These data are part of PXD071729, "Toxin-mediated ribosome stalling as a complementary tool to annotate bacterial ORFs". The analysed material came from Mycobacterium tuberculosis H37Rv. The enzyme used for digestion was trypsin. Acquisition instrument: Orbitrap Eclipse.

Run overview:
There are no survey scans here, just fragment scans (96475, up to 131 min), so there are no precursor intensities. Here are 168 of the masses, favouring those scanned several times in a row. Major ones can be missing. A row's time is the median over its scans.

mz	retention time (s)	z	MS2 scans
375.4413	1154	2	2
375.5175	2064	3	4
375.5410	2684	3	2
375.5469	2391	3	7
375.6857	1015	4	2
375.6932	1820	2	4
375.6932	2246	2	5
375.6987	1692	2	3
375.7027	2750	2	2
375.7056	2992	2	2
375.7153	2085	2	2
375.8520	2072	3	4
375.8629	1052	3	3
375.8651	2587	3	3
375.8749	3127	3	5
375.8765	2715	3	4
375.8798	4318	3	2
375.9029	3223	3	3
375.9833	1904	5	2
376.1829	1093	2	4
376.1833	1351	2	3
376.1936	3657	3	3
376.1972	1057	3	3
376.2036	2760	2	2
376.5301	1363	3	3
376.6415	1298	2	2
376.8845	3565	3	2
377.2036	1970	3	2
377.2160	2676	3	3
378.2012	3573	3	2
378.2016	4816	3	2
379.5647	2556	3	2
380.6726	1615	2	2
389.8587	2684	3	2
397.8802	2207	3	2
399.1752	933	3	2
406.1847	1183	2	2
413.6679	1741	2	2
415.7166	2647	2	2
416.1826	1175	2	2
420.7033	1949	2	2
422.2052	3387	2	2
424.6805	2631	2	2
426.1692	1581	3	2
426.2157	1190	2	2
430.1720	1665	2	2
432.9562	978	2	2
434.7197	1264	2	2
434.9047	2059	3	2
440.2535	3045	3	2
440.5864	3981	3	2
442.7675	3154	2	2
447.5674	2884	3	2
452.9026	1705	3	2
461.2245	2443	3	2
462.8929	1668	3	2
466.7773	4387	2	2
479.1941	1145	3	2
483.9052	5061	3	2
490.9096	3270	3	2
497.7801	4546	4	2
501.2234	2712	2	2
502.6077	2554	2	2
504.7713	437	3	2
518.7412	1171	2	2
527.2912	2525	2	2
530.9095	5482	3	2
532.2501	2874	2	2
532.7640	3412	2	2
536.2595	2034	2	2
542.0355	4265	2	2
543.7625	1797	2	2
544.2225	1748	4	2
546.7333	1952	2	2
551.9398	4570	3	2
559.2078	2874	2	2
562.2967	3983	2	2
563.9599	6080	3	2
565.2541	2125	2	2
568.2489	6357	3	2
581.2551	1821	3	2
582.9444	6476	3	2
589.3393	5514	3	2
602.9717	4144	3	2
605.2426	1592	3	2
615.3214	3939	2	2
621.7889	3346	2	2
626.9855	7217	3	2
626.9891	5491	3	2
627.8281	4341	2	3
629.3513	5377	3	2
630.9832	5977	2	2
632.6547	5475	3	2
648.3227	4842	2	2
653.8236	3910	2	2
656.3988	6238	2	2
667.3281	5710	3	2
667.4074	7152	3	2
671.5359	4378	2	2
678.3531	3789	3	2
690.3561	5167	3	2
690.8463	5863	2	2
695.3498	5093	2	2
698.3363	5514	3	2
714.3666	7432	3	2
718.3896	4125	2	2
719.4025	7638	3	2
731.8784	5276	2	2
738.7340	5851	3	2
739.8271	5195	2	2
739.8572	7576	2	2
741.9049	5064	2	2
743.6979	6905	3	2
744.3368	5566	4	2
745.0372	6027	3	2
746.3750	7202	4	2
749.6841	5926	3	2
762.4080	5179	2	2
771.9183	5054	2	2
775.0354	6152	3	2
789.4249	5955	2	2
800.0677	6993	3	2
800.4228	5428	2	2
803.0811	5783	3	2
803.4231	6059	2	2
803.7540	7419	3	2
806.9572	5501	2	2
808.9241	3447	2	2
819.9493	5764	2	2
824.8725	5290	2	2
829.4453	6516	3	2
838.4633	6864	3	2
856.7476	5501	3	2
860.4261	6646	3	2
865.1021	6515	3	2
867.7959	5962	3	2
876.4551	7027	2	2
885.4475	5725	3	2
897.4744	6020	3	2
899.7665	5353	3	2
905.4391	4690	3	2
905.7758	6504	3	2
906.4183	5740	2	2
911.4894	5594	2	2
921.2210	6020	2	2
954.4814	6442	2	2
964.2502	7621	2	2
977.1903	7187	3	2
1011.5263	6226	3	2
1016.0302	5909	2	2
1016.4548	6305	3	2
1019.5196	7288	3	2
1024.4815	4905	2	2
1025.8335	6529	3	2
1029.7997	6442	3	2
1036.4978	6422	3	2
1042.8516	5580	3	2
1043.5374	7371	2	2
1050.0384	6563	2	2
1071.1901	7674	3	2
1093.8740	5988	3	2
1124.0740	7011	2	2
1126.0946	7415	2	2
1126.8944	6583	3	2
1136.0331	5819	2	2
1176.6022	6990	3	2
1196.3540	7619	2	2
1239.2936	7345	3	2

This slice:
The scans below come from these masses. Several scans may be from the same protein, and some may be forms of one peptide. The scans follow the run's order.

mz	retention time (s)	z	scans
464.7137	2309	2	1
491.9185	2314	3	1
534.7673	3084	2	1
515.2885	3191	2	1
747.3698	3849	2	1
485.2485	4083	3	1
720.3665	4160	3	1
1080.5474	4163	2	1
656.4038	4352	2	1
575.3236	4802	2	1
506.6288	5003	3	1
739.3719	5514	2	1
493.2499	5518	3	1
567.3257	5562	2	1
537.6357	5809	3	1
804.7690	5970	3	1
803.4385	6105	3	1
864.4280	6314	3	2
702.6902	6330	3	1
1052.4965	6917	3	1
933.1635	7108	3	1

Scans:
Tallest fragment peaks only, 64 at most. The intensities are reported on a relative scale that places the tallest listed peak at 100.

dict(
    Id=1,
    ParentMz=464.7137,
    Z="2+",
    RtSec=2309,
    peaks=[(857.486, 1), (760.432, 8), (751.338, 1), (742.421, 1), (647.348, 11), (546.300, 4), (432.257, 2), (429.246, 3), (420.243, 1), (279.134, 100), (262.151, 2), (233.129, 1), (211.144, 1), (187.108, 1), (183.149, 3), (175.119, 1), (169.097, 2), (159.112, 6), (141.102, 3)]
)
ID: LGSFM[+15.9949]DSR
Confidence: very likely, 90%
Protein: ATPase BagB (bagB, I6Y498)
Fragment annotation: 175.119 is y1, 262.151 is y2, 751.338 is y7-CH4SO
Probably co-isolated: APLTNAVSR, 2+, precursor 464.76. Ions: 169.097 is b2, 432.257 is y4, 546.300 is y5, 647.348 is y6, 760.432 is y7, 857.486 is y8

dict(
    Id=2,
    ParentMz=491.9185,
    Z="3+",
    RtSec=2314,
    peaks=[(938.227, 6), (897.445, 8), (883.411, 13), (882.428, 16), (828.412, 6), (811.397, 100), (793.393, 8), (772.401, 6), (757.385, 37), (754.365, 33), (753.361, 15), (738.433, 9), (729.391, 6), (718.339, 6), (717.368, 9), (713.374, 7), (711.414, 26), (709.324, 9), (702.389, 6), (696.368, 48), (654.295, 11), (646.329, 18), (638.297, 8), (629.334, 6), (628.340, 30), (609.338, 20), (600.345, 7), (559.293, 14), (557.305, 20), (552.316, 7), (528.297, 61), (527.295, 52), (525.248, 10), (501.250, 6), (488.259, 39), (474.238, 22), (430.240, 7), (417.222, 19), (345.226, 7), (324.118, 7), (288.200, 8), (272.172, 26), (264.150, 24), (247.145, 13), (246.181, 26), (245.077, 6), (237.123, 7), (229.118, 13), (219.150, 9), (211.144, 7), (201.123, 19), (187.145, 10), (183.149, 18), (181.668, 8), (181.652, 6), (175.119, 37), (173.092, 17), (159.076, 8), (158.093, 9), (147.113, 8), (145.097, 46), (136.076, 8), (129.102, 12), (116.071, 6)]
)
ID: RDLTAAEASAAANGR
Confidence: near certain, 99%
Protein: tRNA pseudouridine synthase B (truB, P9WHP7)
Fragment annotation: 158.093 is y1-NH3, 175.119 is y1, 417.222 is y4, 488.259 is y5, 557.305 is b5, 559.293 is y6, 600.345 is a6, 628.340 is b6, 646.329 is y7, 717.368 is y8, 729.391 is a7, 757.385 is b7, 811.397 is b8-NH3, 828.412 is b8, 897.445 is b9-H2O

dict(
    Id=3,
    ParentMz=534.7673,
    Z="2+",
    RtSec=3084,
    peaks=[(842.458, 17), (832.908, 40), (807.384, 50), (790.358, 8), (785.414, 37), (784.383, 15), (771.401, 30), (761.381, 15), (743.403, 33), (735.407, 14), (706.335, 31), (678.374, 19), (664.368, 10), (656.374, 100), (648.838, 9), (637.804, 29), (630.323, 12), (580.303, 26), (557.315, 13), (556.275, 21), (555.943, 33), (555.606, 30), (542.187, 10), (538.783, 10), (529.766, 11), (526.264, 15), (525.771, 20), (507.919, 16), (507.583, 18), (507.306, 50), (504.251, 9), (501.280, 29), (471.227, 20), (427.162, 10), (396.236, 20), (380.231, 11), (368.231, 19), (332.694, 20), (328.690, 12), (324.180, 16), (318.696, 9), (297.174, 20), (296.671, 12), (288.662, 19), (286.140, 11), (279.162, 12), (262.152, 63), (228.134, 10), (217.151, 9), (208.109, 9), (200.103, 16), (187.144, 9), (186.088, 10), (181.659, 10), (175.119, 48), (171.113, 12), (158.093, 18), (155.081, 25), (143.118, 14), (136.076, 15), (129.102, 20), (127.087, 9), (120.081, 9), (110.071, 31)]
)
ID: RLGSFMDSR
Confidence: toss-up, 40%
Protein: ATPase BagB (bagB, I6Y498), if the peptide is right
Fragment annotation: 120.081 is Imm-F, 158.093 is y1-NH3, 175.119 is y1, 262.152 is y2, 396.236 is b4-H2O, 525.771 is parent-H2O++, 790.358 is b7-NH3, 807.384 is b7
Probably co-isolated: GAVVLEPATGR, 2+, precursor 535.30. Ions: 228.134 is b3, 501.280 is y5, 630.323 is y6, 743.403 is y7

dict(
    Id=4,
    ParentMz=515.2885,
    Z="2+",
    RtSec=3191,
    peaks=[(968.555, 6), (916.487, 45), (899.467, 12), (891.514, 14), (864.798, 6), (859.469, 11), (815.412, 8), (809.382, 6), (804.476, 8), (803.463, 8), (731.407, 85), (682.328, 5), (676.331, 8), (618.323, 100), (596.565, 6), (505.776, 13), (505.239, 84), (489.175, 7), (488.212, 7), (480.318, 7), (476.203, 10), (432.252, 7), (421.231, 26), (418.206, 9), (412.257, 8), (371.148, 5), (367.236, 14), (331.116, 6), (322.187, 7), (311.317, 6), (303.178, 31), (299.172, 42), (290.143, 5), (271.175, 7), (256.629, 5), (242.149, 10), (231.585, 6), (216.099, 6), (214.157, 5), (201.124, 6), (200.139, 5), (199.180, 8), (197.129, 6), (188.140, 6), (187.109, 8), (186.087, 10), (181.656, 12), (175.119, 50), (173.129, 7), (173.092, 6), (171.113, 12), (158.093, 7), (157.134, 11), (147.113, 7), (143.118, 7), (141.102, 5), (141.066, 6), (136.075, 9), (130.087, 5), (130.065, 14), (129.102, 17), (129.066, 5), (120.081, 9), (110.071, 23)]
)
ID: LGQLLSQDR
Confidence: near certain, 99%
Protein: ATPase BagB (bagB, I6Y498)
Fragment annotation: 143.118 is a2, 158.093 is y1-NH3, 171.113 is b2, 173.129 is int. LS-CO, 175.119 is y1, 186.087 is int. GQ, 201.124 is int. LS, 214.157 is int. QL-CO, 216.099 is int. SQ, 242.149 is int. QL, 271.175 is a3, 299.172 is b3, 412.257 is b4, 418.206 is y3, 421.231 is y7-H2O++, 488.212 is y4-NH3, 505.239 is y4, 618.323 is y5, 731.407 is y6, 859.469 is y7, 899.467 is y8-NH3, 916.487 is y8

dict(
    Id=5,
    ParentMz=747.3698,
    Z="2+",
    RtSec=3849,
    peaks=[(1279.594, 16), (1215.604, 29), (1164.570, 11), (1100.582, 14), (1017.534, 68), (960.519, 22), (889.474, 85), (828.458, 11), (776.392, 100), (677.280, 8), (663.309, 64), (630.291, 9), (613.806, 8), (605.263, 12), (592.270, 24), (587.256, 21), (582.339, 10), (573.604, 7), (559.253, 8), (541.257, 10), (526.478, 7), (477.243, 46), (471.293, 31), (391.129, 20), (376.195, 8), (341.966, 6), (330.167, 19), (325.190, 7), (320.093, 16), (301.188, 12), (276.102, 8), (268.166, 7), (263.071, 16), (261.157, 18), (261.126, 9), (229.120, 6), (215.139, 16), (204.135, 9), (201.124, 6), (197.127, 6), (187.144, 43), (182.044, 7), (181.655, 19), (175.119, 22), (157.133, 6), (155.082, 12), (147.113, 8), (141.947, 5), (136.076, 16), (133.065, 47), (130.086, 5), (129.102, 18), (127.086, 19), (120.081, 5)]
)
ID: TLDM[+15.9949]GAILADTSNR
Confidence: near certain, 99%
Protein: ATPase BagB (bagB, I6Y498)
Fragment annotation: 175.119 is y1, 187.144 is a2, 197.127 is b2-H2O, 201.124 is int. LD-CO, 215.139 is b2, 229.120 is int. LD, 263.071 is int. DM[+15.9949], 276.102 is int. M[+15.9949]GA, 320.093 is int. DM[+15.9949]G, 330.167 is b3, 376.195 is y3, 391.129 is int. DM[+15.9949]GA, 477.243 is y4, 587.256 is b6-H2O, 592.270 is y5, 605.263 is b6, 663.309 is y6, 776.392 is y7, 889.474 is y8, 960.519 is y9, 1017.534 is y10, 1164.570 is y11, 1215.604 is y12-CH4SO, 1279.594 is y12

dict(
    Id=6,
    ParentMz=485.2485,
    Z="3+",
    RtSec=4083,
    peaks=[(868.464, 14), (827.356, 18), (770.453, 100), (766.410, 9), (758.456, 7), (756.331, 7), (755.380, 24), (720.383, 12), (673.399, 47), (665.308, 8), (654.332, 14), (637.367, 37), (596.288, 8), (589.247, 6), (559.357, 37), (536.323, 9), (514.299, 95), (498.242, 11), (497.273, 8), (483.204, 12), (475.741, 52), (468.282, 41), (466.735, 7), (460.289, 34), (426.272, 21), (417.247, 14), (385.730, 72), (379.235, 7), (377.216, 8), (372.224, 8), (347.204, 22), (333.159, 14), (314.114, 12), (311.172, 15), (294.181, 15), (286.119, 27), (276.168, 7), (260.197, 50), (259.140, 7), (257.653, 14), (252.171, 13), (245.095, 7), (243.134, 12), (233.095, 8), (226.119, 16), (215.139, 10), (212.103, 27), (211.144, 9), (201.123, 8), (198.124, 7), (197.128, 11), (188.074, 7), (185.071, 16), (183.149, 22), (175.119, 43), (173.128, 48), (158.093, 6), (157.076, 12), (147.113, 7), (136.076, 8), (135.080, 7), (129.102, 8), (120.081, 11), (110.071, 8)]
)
ID: THPM[+15.9949]LC[+57.0215]ALPIER
Confidence: near certain, 99%
Protein: ATPase BagB (bagB, I6Y498)
Fragment annotation: 110.071 is Imm-H, 158.093 is y1-NH3, 175.119 is y1, 257.653 is y4++, 417.247 is y3, 483.204 is b4, 497.273 is y4-NH3, 514.299 is y4, 596.288 is b5, 827.356 is b7
Probably co-isolated: SIPNVLATR, 2+, precursor 485.79. Ions: 201.123 is b2, 276.168 is y2, 347.204 is y3, 460.289 is y4, 559.357 is y5, 673.399 is y6, 770.453 is y7

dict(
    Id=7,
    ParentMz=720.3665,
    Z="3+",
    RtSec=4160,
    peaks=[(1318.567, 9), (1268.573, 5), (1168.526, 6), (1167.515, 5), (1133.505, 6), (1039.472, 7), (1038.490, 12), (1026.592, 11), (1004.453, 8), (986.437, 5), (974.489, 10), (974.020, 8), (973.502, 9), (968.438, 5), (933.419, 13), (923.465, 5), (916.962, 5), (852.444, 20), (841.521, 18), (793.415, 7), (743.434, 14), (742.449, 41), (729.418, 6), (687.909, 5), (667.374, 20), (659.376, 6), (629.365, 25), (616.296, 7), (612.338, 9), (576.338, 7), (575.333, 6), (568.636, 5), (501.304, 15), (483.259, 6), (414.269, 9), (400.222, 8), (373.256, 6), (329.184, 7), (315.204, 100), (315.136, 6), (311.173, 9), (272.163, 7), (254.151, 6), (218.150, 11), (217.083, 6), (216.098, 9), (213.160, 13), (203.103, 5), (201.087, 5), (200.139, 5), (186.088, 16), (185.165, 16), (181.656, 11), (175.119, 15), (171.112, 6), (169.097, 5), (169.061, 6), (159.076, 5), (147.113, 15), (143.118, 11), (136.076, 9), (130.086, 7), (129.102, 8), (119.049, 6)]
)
ID: LGQTTSTEDAEGQVLQSVPAK
Confidence: near certain, 98%
Protein: tRNA pseudouridine synthase B (truB, P9WHP7)
Fragment annotation: 129.102 is y1-H2O, 130.086 is y1-NH3, 143.118 is a2, 147.113 is y1, 169.097 is int. PA, 171.112 is b2, 185.165 is int. VL-CO, 186.088 is int. GQ, 200.139 is y2-H2O, 201.087 is int. AE, 203.103 is int. TT, 213.160 is int. VL, 216.098 is int. QS, 218.150 is y2, 311.173 is int. LQS-H2O, 315.204 is y3, 329.184 is int. LQS, 400.222 is b4, 414.269 is y4, 483.259 is b5-H2O, 501.304 is y5, 612.338 is y6-NH3, 629.365 is y6, 742.449 is y7, 841.521 is y8, 933.419 is b9, 986.437 is b10-H2O, 1004.453 is b10, 1026.592 is y10, 1133.505 is b11, 1318.567 is b13

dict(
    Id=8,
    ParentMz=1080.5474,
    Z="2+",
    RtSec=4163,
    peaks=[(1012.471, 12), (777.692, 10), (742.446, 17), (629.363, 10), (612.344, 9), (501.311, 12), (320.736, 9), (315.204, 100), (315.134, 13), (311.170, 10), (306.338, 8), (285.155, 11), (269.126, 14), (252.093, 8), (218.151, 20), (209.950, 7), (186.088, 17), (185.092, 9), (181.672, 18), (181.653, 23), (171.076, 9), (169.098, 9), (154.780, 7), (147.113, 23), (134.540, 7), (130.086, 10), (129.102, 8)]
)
ID: LGQTTSTEDAEGQVLQSVPAK as its M+1 isotope
Confidence: very likely, 90%
Protein: tRNA pseudouridine synthase B (truB, P9WHP7)
Fragment annotation: 129.102 is y1-H2O, 130.086 is y1-NH3, 147.113 is y1, 169.098 is int. PA, 186.088 is int. GQ, 218.151 is y2, 285.155 is int. GQV, 315.204 is y3, 501.311 is y5, 612.344 is y6-NH3, 629.363 is y6, 742.446 is y7

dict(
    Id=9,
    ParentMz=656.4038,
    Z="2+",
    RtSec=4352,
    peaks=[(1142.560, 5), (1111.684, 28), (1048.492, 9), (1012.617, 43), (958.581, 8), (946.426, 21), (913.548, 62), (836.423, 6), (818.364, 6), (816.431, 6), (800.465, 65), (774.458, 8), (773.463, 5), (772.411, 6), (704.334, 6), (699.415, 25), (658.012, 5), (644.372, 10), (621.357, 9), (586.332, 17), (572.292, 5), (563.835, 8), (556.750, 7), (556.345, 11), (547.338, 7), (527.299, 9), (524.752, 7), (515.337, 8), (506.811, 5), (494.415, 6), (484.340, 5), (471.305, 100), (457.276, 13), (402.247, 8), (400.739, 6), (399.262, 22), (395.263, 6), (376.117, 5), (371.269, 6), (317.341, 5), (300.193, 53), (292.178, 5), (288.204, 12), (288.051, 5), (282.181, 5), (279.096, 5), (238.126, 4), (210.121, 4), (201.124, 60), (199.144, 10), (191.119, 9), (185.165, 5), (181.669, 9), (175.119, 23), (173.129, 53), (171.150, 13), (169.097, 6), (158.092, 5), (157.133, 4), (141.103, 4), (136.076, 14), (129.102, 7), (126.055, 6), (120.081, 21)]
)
ID: TVVVLTIDPAKR
Confidence: near certain, 99%
Protein: ATPase BagB (bagB, I6Y498)
Fragment annotation: 141.103 is int. PA-CO, 158.092 is y1-NH3, 169.097 is int. PA, 171.150 is int. VV-CO, 173.129 is a2, 175.119 is y1, 199.144 is int. VV, 201.124 is b2, 282.181 is b3-H2O, 300.193 is b3, 399.262 is b4, 400.739 is y7++, 457.276 is y8++, 471.305 is y4, 506.811 is y9++, 547.338 is y10-H2O++, 556.345 is y10++, 586.332 is y5, 699.415 is y6, 800.465 is y7, 913.548 is y8, 1012.617 is y9, 1111.684 is y10

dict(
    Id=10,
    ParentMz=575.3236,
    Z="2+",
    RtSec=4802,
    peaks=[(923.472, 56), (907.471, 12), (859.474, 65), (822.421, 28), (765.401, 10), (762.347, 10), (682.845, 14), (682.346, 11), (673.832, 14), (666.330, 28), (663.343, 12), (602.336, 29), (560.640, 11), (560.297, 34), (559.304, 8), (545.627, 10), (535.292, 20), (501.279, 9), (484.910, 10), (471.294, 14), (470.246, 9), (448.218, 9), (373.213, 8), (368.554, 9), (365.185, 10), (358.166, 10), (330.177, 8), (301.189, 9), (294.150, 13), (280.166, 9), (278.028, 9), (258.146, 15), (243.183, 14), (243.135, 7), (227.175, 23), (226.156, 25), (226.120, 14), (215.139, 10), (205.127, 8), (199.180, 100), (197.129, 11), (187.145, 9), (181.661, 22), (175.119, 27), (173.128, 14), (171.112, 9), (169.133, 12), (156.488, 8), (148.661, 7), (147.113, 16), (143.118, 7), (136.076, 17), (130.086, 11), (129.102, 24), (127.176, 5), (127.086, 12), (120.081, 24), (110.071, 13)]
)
ID: LITGVMGLAM[+15.9949]K
Confidence: near certain, 99%
Protein: ATPase BagB (bagB, I6Y498)
Fragment annotation: 129.102 is y1-H2O, 130.086 is y1-NH3, 147.113 is y1, 199.180 is a2, 227.175 is b2, 258.146 is int. TGV, 294.150 is y2, 301.189 is y3-CH4SO, 365.185 is y3, 471.294 is y5-CH4SO, 535.292 is y5, 602.336 is y6-CH4SO, 666.330 is y6, 765.401 is y7, 822.421 is y8, 859.474 is y9-CH4SO, 923.472 is y9

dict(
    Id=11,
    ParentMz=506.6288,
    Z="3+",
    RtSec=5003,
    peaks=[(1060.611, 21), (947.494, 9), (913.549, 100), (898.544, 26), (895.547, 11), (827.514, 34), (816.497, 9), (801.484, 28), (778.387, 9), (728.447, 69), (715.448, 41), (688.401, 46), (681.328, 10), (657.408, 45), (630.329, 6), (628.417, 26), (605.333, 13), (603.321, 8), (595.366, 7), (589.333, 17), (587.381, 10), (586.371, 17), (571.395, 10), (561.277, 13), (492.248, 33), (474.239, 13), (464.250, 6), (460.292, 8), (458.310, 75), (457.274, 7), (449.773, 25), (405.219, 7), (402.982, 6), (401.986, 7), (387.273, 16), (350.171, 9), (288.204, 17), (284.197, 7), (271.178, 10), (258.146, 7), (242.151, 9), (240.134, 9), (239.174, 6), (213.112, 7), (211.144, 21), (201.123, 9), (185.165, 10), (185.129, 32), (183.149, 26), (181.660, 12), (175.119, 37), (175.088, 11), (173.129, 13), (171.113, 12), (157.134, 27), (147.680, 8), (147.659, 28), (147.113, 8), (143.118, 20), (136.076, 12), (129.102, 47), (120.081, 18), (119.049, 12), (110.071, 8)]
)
ID: ISEKFPTSGIAVLR
Confidence: near certain, 99%
Protein: Uncharacterized protein Rv1276c (Rv1276c, P9WGF9)
Fragment annotation: 120.081 is Imm-F, 173.129 is a2, 175.119 is y1, 201.123 is b2, 240.134 is int. SGI-H2O, 242.151 is int. GIA, 258.146 is int. SGI, 271.178 is y2-NH3, 284.197 is int. IAV, 288.204 is y2, 387.273 is y3, 457.274 is y9++, 458.310 is y4, 492.248 is int. SEKF, 571.395 is y5, 605.333 is b5, 628.417 is y6, 715.448 is y7, 816.497 is y8, 895.547 is y9-H2O, 913.549 is y9, 947.494 is b9, 1060.611 is y10

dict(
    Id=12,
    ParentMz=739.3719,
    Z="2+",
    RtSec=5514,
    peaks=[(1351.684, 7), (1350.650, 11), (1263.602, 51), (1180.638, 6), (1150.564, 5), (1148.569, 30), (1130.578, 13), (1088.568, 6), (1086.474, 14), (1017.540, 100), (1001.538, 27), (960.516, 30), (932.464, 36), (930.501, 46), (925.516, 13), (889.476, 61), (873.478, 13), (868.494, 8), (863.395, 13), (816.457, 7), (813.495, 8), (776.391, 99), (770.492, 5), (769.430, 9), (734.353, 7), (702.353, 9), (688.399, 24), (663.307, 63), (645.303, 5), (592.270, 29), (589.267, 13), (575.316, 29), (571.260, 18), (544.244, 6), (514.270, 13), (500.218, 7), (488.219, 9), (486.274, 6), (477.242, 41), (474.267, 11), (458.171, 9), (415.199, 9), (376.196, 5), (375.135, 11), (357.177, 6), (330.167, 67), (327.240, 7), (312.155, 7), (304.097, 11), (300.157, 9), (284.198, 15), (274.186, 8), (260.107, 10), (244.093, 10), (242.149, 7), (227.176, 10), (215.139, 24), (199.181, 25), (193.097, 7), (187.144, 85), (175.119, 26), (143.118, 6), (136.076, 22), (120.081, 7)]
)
Relative to scan 5, this peptide measures about 16.00 Da lighter. Recurring here: that scan's y3, y4, y5, y6, y7, y8, y9 and y10. Shifted by that mass: that scan's b6 to 589.267, y11 to 1148.569, y12 to 1263.602.
ID: TLDMGAILADTSNR
Confidence: near certain, 99%
Protein: ATPase BagB (bagB, I6Y498)
Fragment annotation: 175.119 is y1, 187.144 is a2, 215.139 is b2, 242.149 is int. GAI, 260.107 is int. MGA, 300.157 is int. LAD, 304.097 is int. DMG, 312.155 is b3-H2O, 330.167 is b3, 375.135 is int. DMGA, 376.196 is y3, 477.242 is y4, 500.218 is b5-H2O, 571.260 is b6-H2O, 589.267 is b6, 592.270 is y5, 645.303 is y6-H2O, 663.307 is y6, 702.353 is b7, 776.391 is y7, 889.476 is y8, 960.516 is y9, 1017.540 is y10, 1148.569 is y11, 1263.602 is y12
Probably co-isolated: LIGAPPGYVGYEAGGQLTEAVR, 3+, precursor 740.06. Ions: 227.176 is b2, 274.186 is y2, 284.198 is b3, 474.267 is y4, 575.316 is y5, 688.399 is y6, 769.430 is b8, 816.457 is y7, 868.494 is b9, 873.478 is y8, 925.516 is b10, 930.501 is y9, 1001.538 is y10, 1130.578 is y11

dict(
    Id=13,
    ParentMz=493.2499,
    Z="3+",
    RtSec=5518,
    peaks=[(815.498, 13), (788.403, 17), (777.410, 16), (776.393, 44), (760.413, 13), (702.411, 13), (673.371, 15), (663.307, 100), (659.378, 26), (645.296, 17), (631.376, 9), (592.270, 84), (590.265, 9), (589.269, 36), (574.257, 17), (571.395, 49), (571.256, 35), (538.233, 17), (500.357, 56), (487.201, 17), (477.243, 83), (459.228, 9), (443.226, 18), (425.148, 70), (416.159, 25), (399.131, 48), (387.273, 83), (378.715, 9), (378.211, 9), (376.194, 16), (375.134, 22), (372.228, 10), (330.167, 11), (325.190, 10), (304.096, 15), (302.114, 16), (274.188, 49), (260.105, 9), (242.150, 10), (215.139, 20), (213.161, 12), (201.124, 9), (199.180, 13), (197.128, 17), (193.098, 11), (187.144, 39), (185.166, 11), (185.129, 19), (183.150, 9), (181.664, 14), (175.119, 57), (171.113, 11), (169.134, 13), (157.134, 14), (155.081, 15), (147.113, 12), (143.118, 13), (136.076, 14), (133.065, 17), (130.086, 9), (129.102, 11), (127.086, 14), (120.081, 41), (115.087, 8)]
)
The same neutral mass as scan 12, at another charge and at about the same time. Shared peaks include that scan's b3, b6, y1, y3, y4, y5, y6 and y7.
ID: TLDMGAILADTSNR
Confidence: near certain, 99%
Protein: ATPase BagB (bagB, I6Y498)
Fragment annotation: 175.119 is y1, 187.144 is a2, 197.128 is b2-H2O, 215.139 is b2, 242.150 is int. GAI, 260.105 is int. MGA, 304.096 is int. DMG, 330.167 is b3, 375.134 is int. DMGA, 376.194 is y3, 459.228 is y4-H2O, 477.243 is y4, 571.256 is b6-H2O, 574.257 is y5-H2O, 589.269 is b6, 592.270 is y5, 645.296 is y6-H2O, 663.307 is y6, 776.393 is y7

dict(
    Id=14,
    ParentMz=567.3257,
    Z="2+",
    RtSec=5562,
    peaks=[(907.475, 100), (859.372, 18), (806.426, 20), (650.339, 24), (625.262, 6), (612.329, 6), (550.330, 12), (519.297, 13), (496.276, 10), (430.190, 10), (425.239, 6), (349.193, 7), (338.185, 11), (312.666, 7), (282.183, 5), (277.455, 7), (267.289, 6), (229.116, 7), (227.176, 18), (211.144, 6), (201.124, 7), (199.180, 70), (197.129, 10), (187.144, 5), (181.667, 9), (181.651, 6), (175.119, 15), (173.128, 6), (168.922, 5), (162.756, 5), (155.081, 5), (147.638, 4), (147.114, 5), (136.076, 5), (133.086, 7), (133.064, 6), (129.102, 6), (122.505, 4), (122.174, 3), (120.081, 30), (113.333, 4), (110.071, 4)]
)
Compared with scan 10, this peptide measures about 16.00 Da lighter. The peaks in common include that scan's b2 and y1. Shifted by that mass: scan 10's y3 to 349.193, y5 to 519.297, y6 to 650.339, y8 to 806.426, y9 to 907.475.
ID: LITGVMGLAMK
Confidence: near certain, 99%
Protein: ATPase BagB (bagB, I6Y498)
Fragment annotation: 129.102 is y1-H2O, 147.114 is y1, 199.180 is a2, 227.176 is b2, 349.193 is y3, 519.297 is y5, 650.339 is y6, 806.426 is y8, 907.475 is y9

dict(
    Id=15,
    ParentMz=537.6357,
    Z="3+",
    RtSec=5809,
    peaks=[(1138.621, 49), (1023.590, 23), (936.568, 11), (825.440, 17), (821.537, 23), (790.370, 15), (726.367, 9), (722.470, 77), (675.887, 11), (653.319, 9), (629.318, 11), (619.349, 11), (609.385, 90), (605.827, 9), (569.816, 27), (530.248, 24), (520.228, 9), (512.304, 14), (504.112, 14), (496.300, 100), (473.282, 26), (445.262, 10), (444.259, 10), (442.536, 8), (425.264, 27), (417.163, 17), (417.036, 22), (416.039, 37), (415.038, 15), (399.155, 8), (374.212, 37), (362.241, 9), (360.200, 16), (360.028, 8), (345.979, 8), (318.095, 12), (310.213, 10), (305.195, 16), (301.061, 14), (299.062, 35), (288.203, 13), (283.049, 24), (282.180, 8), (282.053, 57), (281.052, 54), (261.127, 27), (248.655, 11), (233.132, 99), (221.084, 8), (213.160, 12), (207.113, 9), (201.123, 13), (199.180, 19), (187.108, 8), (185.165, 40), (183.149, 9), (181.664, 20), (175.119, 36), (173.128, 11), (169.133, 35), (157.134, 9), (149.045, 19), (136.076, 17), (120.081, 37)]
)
ID: M[+15.9949]ILVDSDVLIAHLR
Confidence: near certain, 99%
Protein: Ribonuclease VapC10 (vapC10, P9WFA7)
Fragment annotation: 175.119 is y1, 185.165 is int. LV-CO, 213.160 is int. LV, 233.132 is a2, 248.655 is y4++, 261.127 is b2, 288.203 is y2, 305.195 is y5++, 310.213 is b3-CH4SO, 318.095 is int. DSD, 374.212 is b3, 417.163 is int. VDSD, 425.264 is y3, 473.282 is b4, 496.300 is y4, 512.304 is y9++, 569.816 is y10++, 609.385 is y5, 619.349 is y11++, 675.887 is y12++, 722.470 is y6, 726.367 is b7-CH4SO, 790.370 is b7, 821.537 is y7, 825.440 is b8-CH4SO, 936.568 is y8, 1023.590 is y9, 1138.621 is y10

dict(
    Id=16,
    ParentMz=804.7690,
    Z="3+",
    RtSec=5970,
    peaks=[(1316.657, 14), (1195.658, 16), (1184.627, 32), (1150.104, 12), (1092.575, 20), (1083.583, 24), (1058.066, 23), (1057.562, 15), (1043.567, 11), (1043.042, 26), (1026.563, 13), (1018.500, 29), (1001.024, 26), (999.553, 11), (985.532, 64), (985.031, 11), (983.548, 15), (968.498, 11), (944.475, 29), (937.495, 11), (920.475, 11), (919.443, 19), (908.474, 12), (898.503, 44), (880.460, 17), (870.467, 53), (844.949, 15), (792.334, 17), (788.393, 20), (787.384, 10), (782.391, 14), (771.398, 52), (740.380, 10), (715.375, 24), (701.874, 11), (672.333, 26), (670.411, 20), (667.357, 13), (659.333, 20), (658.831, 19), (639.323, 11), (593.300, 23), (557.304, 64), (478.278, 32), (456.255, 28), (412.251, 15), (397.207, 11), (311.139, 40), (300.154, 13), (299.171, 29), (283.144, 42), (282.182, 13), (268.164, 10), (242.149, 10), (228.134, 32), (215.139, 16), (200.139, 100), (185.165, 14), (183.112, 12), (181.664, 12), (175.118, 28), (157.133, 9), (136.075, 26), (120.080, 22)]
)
Compared with scan 4, this peptide measures about 1382.72 Da heavier. The peaks in common include that scan's b3, b4 and y1.
ID: LGQLLSQDRW[+3.9949]DLIVVDTPPSR
Confidence: likely, 80%
Protein: ATPase BagB (bagB, I6Y498), if the peptide is right
Fragment annotation: 175.118 is y1, 299.171 is b3, 412.251 is b4, 456.255 is y4, 557.304 is y5, 658.831 is b11++, 659.333 is b11++ 13C, 672.333 is y6, 715.375 is b12++, 771.398 is y7, 870.467 is y8, 944.475 is y16++, 983.548 is y9, 1001.024 is y17++, 1057.562 is y18++, 1058.066 is y18++ 13C, 1150.104 is y20++, 1316.657 is b11

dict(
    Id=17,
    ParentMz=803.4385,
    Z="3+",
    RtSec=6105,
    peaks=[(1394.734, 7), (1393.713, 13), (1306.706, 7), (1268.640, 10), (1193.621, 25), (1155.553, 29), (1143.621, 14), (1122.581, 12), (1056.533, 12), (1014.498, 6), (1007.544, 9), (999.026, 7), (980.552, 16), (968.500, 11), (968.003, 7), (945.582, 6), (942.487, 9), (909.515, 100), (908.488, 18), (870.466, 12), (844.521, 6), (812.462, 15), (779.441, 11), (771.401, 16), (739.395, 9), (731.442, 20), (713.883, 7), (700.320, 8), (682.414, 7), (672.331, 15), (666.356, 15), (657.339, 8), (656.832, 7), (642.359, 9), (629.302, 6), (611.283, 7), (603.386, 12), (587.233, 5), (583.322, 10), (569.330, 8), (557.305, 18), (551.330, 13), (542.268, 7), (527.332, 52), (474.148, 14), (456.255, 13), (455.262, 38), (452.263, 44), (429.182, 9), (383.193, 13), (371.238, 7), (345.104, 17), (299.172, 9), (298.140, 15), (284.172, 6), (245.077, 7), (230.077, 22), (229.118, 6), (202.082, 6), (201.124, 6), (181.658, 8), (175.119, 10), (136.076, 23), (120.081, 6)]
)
ID: LGQLLSQDRWDLIVVDTPPSR
Confidence: very likely, 90%
Protein: ATPase BagB (bagB, I6Y498)
Fragment annotation: 175.119 is y1, 299.172 is b3, 456.255 is y4, 557.305 is y5, 656.832 is b11++, 657.339 is b11++ 13C, 672.331 is y6, 771.401 is y7, 870.466 is y8, 942.487 is y16++, 968.500 is b17-NH3++, 999.026 is y17++
Probably co-isolated: NDDEPAEMLSIADVEIDVPAHK, 3+, precursor 803.38. Ions: 230.077 is b2, 284.172 is y2, 345.104 is b3, 452.263 is y4, 474.148 is b4, 551.330 is y5, 666.356 is y6, 779.441 is y7, 908.488 is y8, 1122.581 is y10, 1193.621 is y11, 1306.706 is y12

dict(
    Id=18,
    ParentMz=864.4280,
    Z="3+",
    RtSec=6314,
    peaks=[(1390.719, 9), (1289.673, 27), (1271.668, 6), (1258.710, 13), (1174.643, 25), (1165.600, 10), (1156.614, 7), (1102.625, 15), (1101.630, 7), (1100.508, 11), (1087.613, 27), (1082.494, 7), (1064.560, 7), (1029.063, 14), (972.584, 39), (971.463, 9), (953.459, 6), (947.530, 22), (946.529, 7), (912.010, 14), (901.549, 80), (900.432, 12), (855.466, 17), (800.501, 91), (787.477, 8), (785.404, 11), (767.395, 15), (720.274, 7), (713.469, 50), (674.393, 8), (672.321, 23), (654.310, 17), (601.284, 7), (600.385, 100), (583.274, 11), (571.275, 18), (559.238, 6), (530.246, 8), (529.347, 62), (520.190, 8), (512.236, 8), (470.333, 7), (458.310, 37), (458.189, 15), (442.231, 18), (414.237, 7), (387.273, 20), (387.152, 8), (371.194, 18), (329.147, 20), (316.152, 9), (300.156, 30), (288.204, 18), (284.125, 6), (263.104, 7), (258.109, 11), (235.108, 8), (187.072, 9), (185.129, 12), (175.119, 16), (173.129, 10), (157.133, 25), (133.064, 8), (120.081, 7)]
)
ID: AIDAAETLDAETTDSDATSLAAAVLR
Confidence: near certain, 99%
Protein: ATPase BagB (bagB, I6Y498)
Fragment annotation: 157.133 is a2, 175.119 is y1, 185.129 is b2, 187.072 is int. DA, 258.109 is int. DAA, 288.204 is y2, 300.156 is b3, 371.194 is b4, 387.152 is int. DAAE, 387.273 is y3, 414.237 is a5, 442.231 is b5, 458.310 is y4, 529.347 is y5, 571.275 is b6, 600.385 is y6, 654.310 is b7-H2O, 672.321 is b7, 713.469 is y7, 767.395 is b8-H2O, 785.404 is b8, 800.501 is y8, 900.432 is b9, 901.549 is y9, 953.459 is b10-H2O, 971.463 is b10, 972.584 is y10, 1082.494 is b11-H2O, 1087.613 is y11, 1100.508 is b11, 1174.643 is y12, 1271.668 is y13-H2O, 1289.673 is y13, 1390.719 is y14

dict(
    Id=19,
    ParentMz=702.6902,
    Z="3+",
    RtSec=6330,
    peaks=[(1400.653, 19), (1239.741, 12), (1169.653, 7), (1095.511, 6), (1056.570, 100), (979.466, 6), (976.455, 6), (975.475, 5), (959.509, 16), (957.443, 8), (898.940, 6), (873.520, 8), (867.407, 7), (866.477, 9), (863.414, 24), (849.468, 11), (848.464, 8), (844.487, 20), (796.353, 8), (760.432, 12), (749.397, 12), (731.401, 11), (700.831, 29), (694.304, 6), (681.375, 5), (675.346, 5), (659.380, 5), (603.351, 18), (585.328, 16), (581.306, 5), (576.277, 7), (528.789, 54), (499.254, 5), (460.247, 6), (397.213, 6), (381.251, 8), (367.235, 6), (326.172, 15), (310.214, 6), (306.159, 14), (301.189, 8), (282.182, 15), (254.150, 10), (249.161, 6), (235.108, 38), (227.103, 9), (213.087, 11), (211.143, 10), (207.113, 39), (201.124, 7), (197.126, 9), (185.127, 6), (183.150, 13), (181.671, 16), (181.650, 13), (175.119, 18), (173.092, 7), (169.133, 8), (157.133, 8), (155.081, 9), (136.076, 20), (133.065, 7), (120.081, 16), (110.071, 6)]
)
ID: VPLAPEVPGELHAMMLDMR
Confidence: very likely, 90%
Protein: ATPase BagB (bagB, I6Y498)
Fragment annotation: 110.071 is Imm-H, 169.133 is a2, 175.119 is y1, 306.159 is y2, 310.214 is b3, 381.251 is b4, 700.831 is y12++, 796.353 is y6, 863.414 is y15++, 1400.653 is y12

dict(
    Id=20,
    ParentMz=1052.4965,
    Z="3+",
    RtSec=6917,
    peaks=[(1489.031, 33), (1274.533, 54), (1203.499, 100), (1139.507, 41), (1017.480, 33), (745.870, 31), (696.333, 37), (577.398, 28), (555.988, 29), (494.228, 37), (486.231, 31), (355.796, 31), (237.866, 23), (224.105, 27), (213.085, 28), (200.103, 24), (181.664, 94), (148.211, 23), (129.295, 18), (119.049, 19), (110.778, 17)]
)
ID: AQSILDNQFYQTVATSLAGTQEYMAM[+15.9949]EK as its M+1 isotope
Confidence: toss-up, 55%
Protein: ATPase BagB (bagB, I6Y498), if the peptide is right
Fragment annotation: 200.103 is b2, 494.228 is y4, 1139.507 is y10-CH4SO, 1203.499 is y10, 1274.533 is y11

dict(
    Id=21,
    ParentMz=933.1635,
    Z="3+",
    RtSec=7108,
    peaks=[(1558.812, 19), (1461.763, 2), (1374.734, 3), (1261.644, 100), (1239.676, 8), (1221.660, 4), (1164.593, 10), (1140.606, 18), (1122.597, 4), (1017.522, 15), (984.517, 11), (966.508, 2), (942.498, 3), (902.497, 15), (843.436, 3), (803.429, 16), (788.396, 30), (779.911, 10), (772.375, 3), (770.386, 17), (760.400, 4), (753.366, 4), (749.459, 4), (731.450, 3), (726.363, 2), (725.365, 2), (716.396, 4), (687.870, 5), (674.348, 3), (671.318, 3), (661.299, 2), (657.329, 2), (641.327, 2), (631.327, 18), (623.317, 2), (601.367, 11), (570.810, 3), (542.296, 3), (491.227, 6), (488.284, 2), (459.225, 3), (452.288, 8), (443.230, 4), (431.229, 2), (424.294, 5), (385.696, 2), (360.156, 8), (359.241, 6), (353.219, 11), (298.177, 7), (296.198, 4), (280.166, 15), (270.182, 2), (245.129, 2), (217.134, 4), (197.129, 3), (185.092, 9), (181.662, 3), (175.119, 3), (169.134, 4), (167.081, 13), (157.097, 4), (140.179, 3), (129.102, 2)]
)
ID: FTGANPTVPVVGVPSLPFDVSDLEALR
Confidence: near certain, 99%
Protein: ATPase BagB (bagB, I6Y498)
Fragment annotation: 129.102 is int. VG-CO, 157.097 is int. VG, 167.081 is int. PS-H2O, 169.134 is int. VP-CO, 175.119 is y1, 185.092 is int. PS, 197.129 is int. VP, 217.134 is int. PF-CO, 245.129 is int. PF, 280.166 is int. PTV-H2O, 296.198 is int. VPV, 298.177 is int. PTV, 353.219 is int. PVVG, 359.241 is y3, 360.156 is int. PFD, 452.288 is int. PVVGV, 459.225 is int. PFDV, 488.284 is y4, 491.227 is b5, 542.296 is int. PSLPF, 601.367 is y5, 631.327 is y11++, 657.329 is int. PSLPFD, 671.318 is b7-H2O, 687.870 is y12++, 716.396 is y6, 760.400 is a8, 770.386 is b8-H2O, 779.911 is y14++, 788.396 is b8, 803.429 is y7, 902.497 is y8, 966.508 is b10-H2O, 984.517 is b10, 1017.522 is y9, 1122.597 is b12-H2O, 1140.606 is b12, 1164.593 is y10, 1221.660 is b13-H2O, 1239.676 is b13, 1261.644 is y11, 1374.734 is y12, 1461.763 is y13, 1558.812 is y14

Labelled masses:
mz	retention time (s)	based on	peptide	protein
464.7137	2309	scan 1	LGSFM[+15.9949]DSR	bagB
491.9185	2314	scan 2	RDLTAAEASAAANGR	truB
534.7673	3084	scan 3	RLGSFMDSR (only a guess)	bagB, if the peptide is right
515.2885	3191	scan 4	LGQLLSQDR	bagB
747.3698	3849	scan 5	TLDM[+15.9949]GAILADTSNR	bagB
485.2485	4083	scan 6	THPM[+15.9949]LC[+57.0215]ALPIER	bagB
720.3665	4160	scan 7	LGQTTSTEDAEGQVLQSVPAK	truB
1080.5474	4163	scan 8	LGQTTSTEDAEGQVLQSVPAK as its M+1 isotope	truB
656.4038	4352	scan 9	TVVVLTIDPAKR	bagB
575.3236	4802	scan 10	LITGVMGLAM[+15.9949]K	bagB
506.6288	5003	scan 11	ISEKFPTSGIAVLR	Rv1276c
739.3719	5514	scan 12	TLDMGAILADTSNR	bagB
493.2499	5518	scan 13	TLDMGAILADTSNR	bagB
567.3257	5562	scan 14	LITGVMGLAMK	bagB
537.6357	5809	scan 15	M[+15.9949]ILVDSDVLIAHLR	vapC10
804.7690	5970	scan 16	LGQLLSQDRW[+3.9949]DLIVVDTPPSR (uncertain)	bagB, if the peptide is right
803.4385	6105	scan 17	LGQLLSQDRWDLIVVDTPPSR	bagB
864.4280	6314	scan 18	AIDAAETLDAETTDSDATSLAAAVLR	bagB
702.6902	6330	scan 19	VPLAPEVPGELHAMMLDMR	bagB
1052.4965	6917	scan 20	AQSILDNQFYQTVATSLAGTQEYMAM[+15.9949]EK as its M+1 isotope (uncertain)	bagB, if the peptide is right
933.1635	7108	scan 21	FTGANPTVPVVGVPSLPFDVSDLEALR	bagB

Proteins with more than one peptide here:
- Scans 1, 4, 5, 6, 9, 10, 12, 13, 14, 17, 18, 19 and 21: 10 peptides of ATPase BagB (bagB, I6Y498). These scans cover residues 7-20, 49-60, 77-95, 139-159, 171-178, 193-203, 285-322 and 341-367 of its 386 residues. Scans 3, 16 and 20 may belong here too.
- Scans 2, 7 and 8: 2 peptides of tRNA pseudouridine synthase B (truB, P9WHP7). These scans cover residues 76-96 and 239-253 of its 298 residues.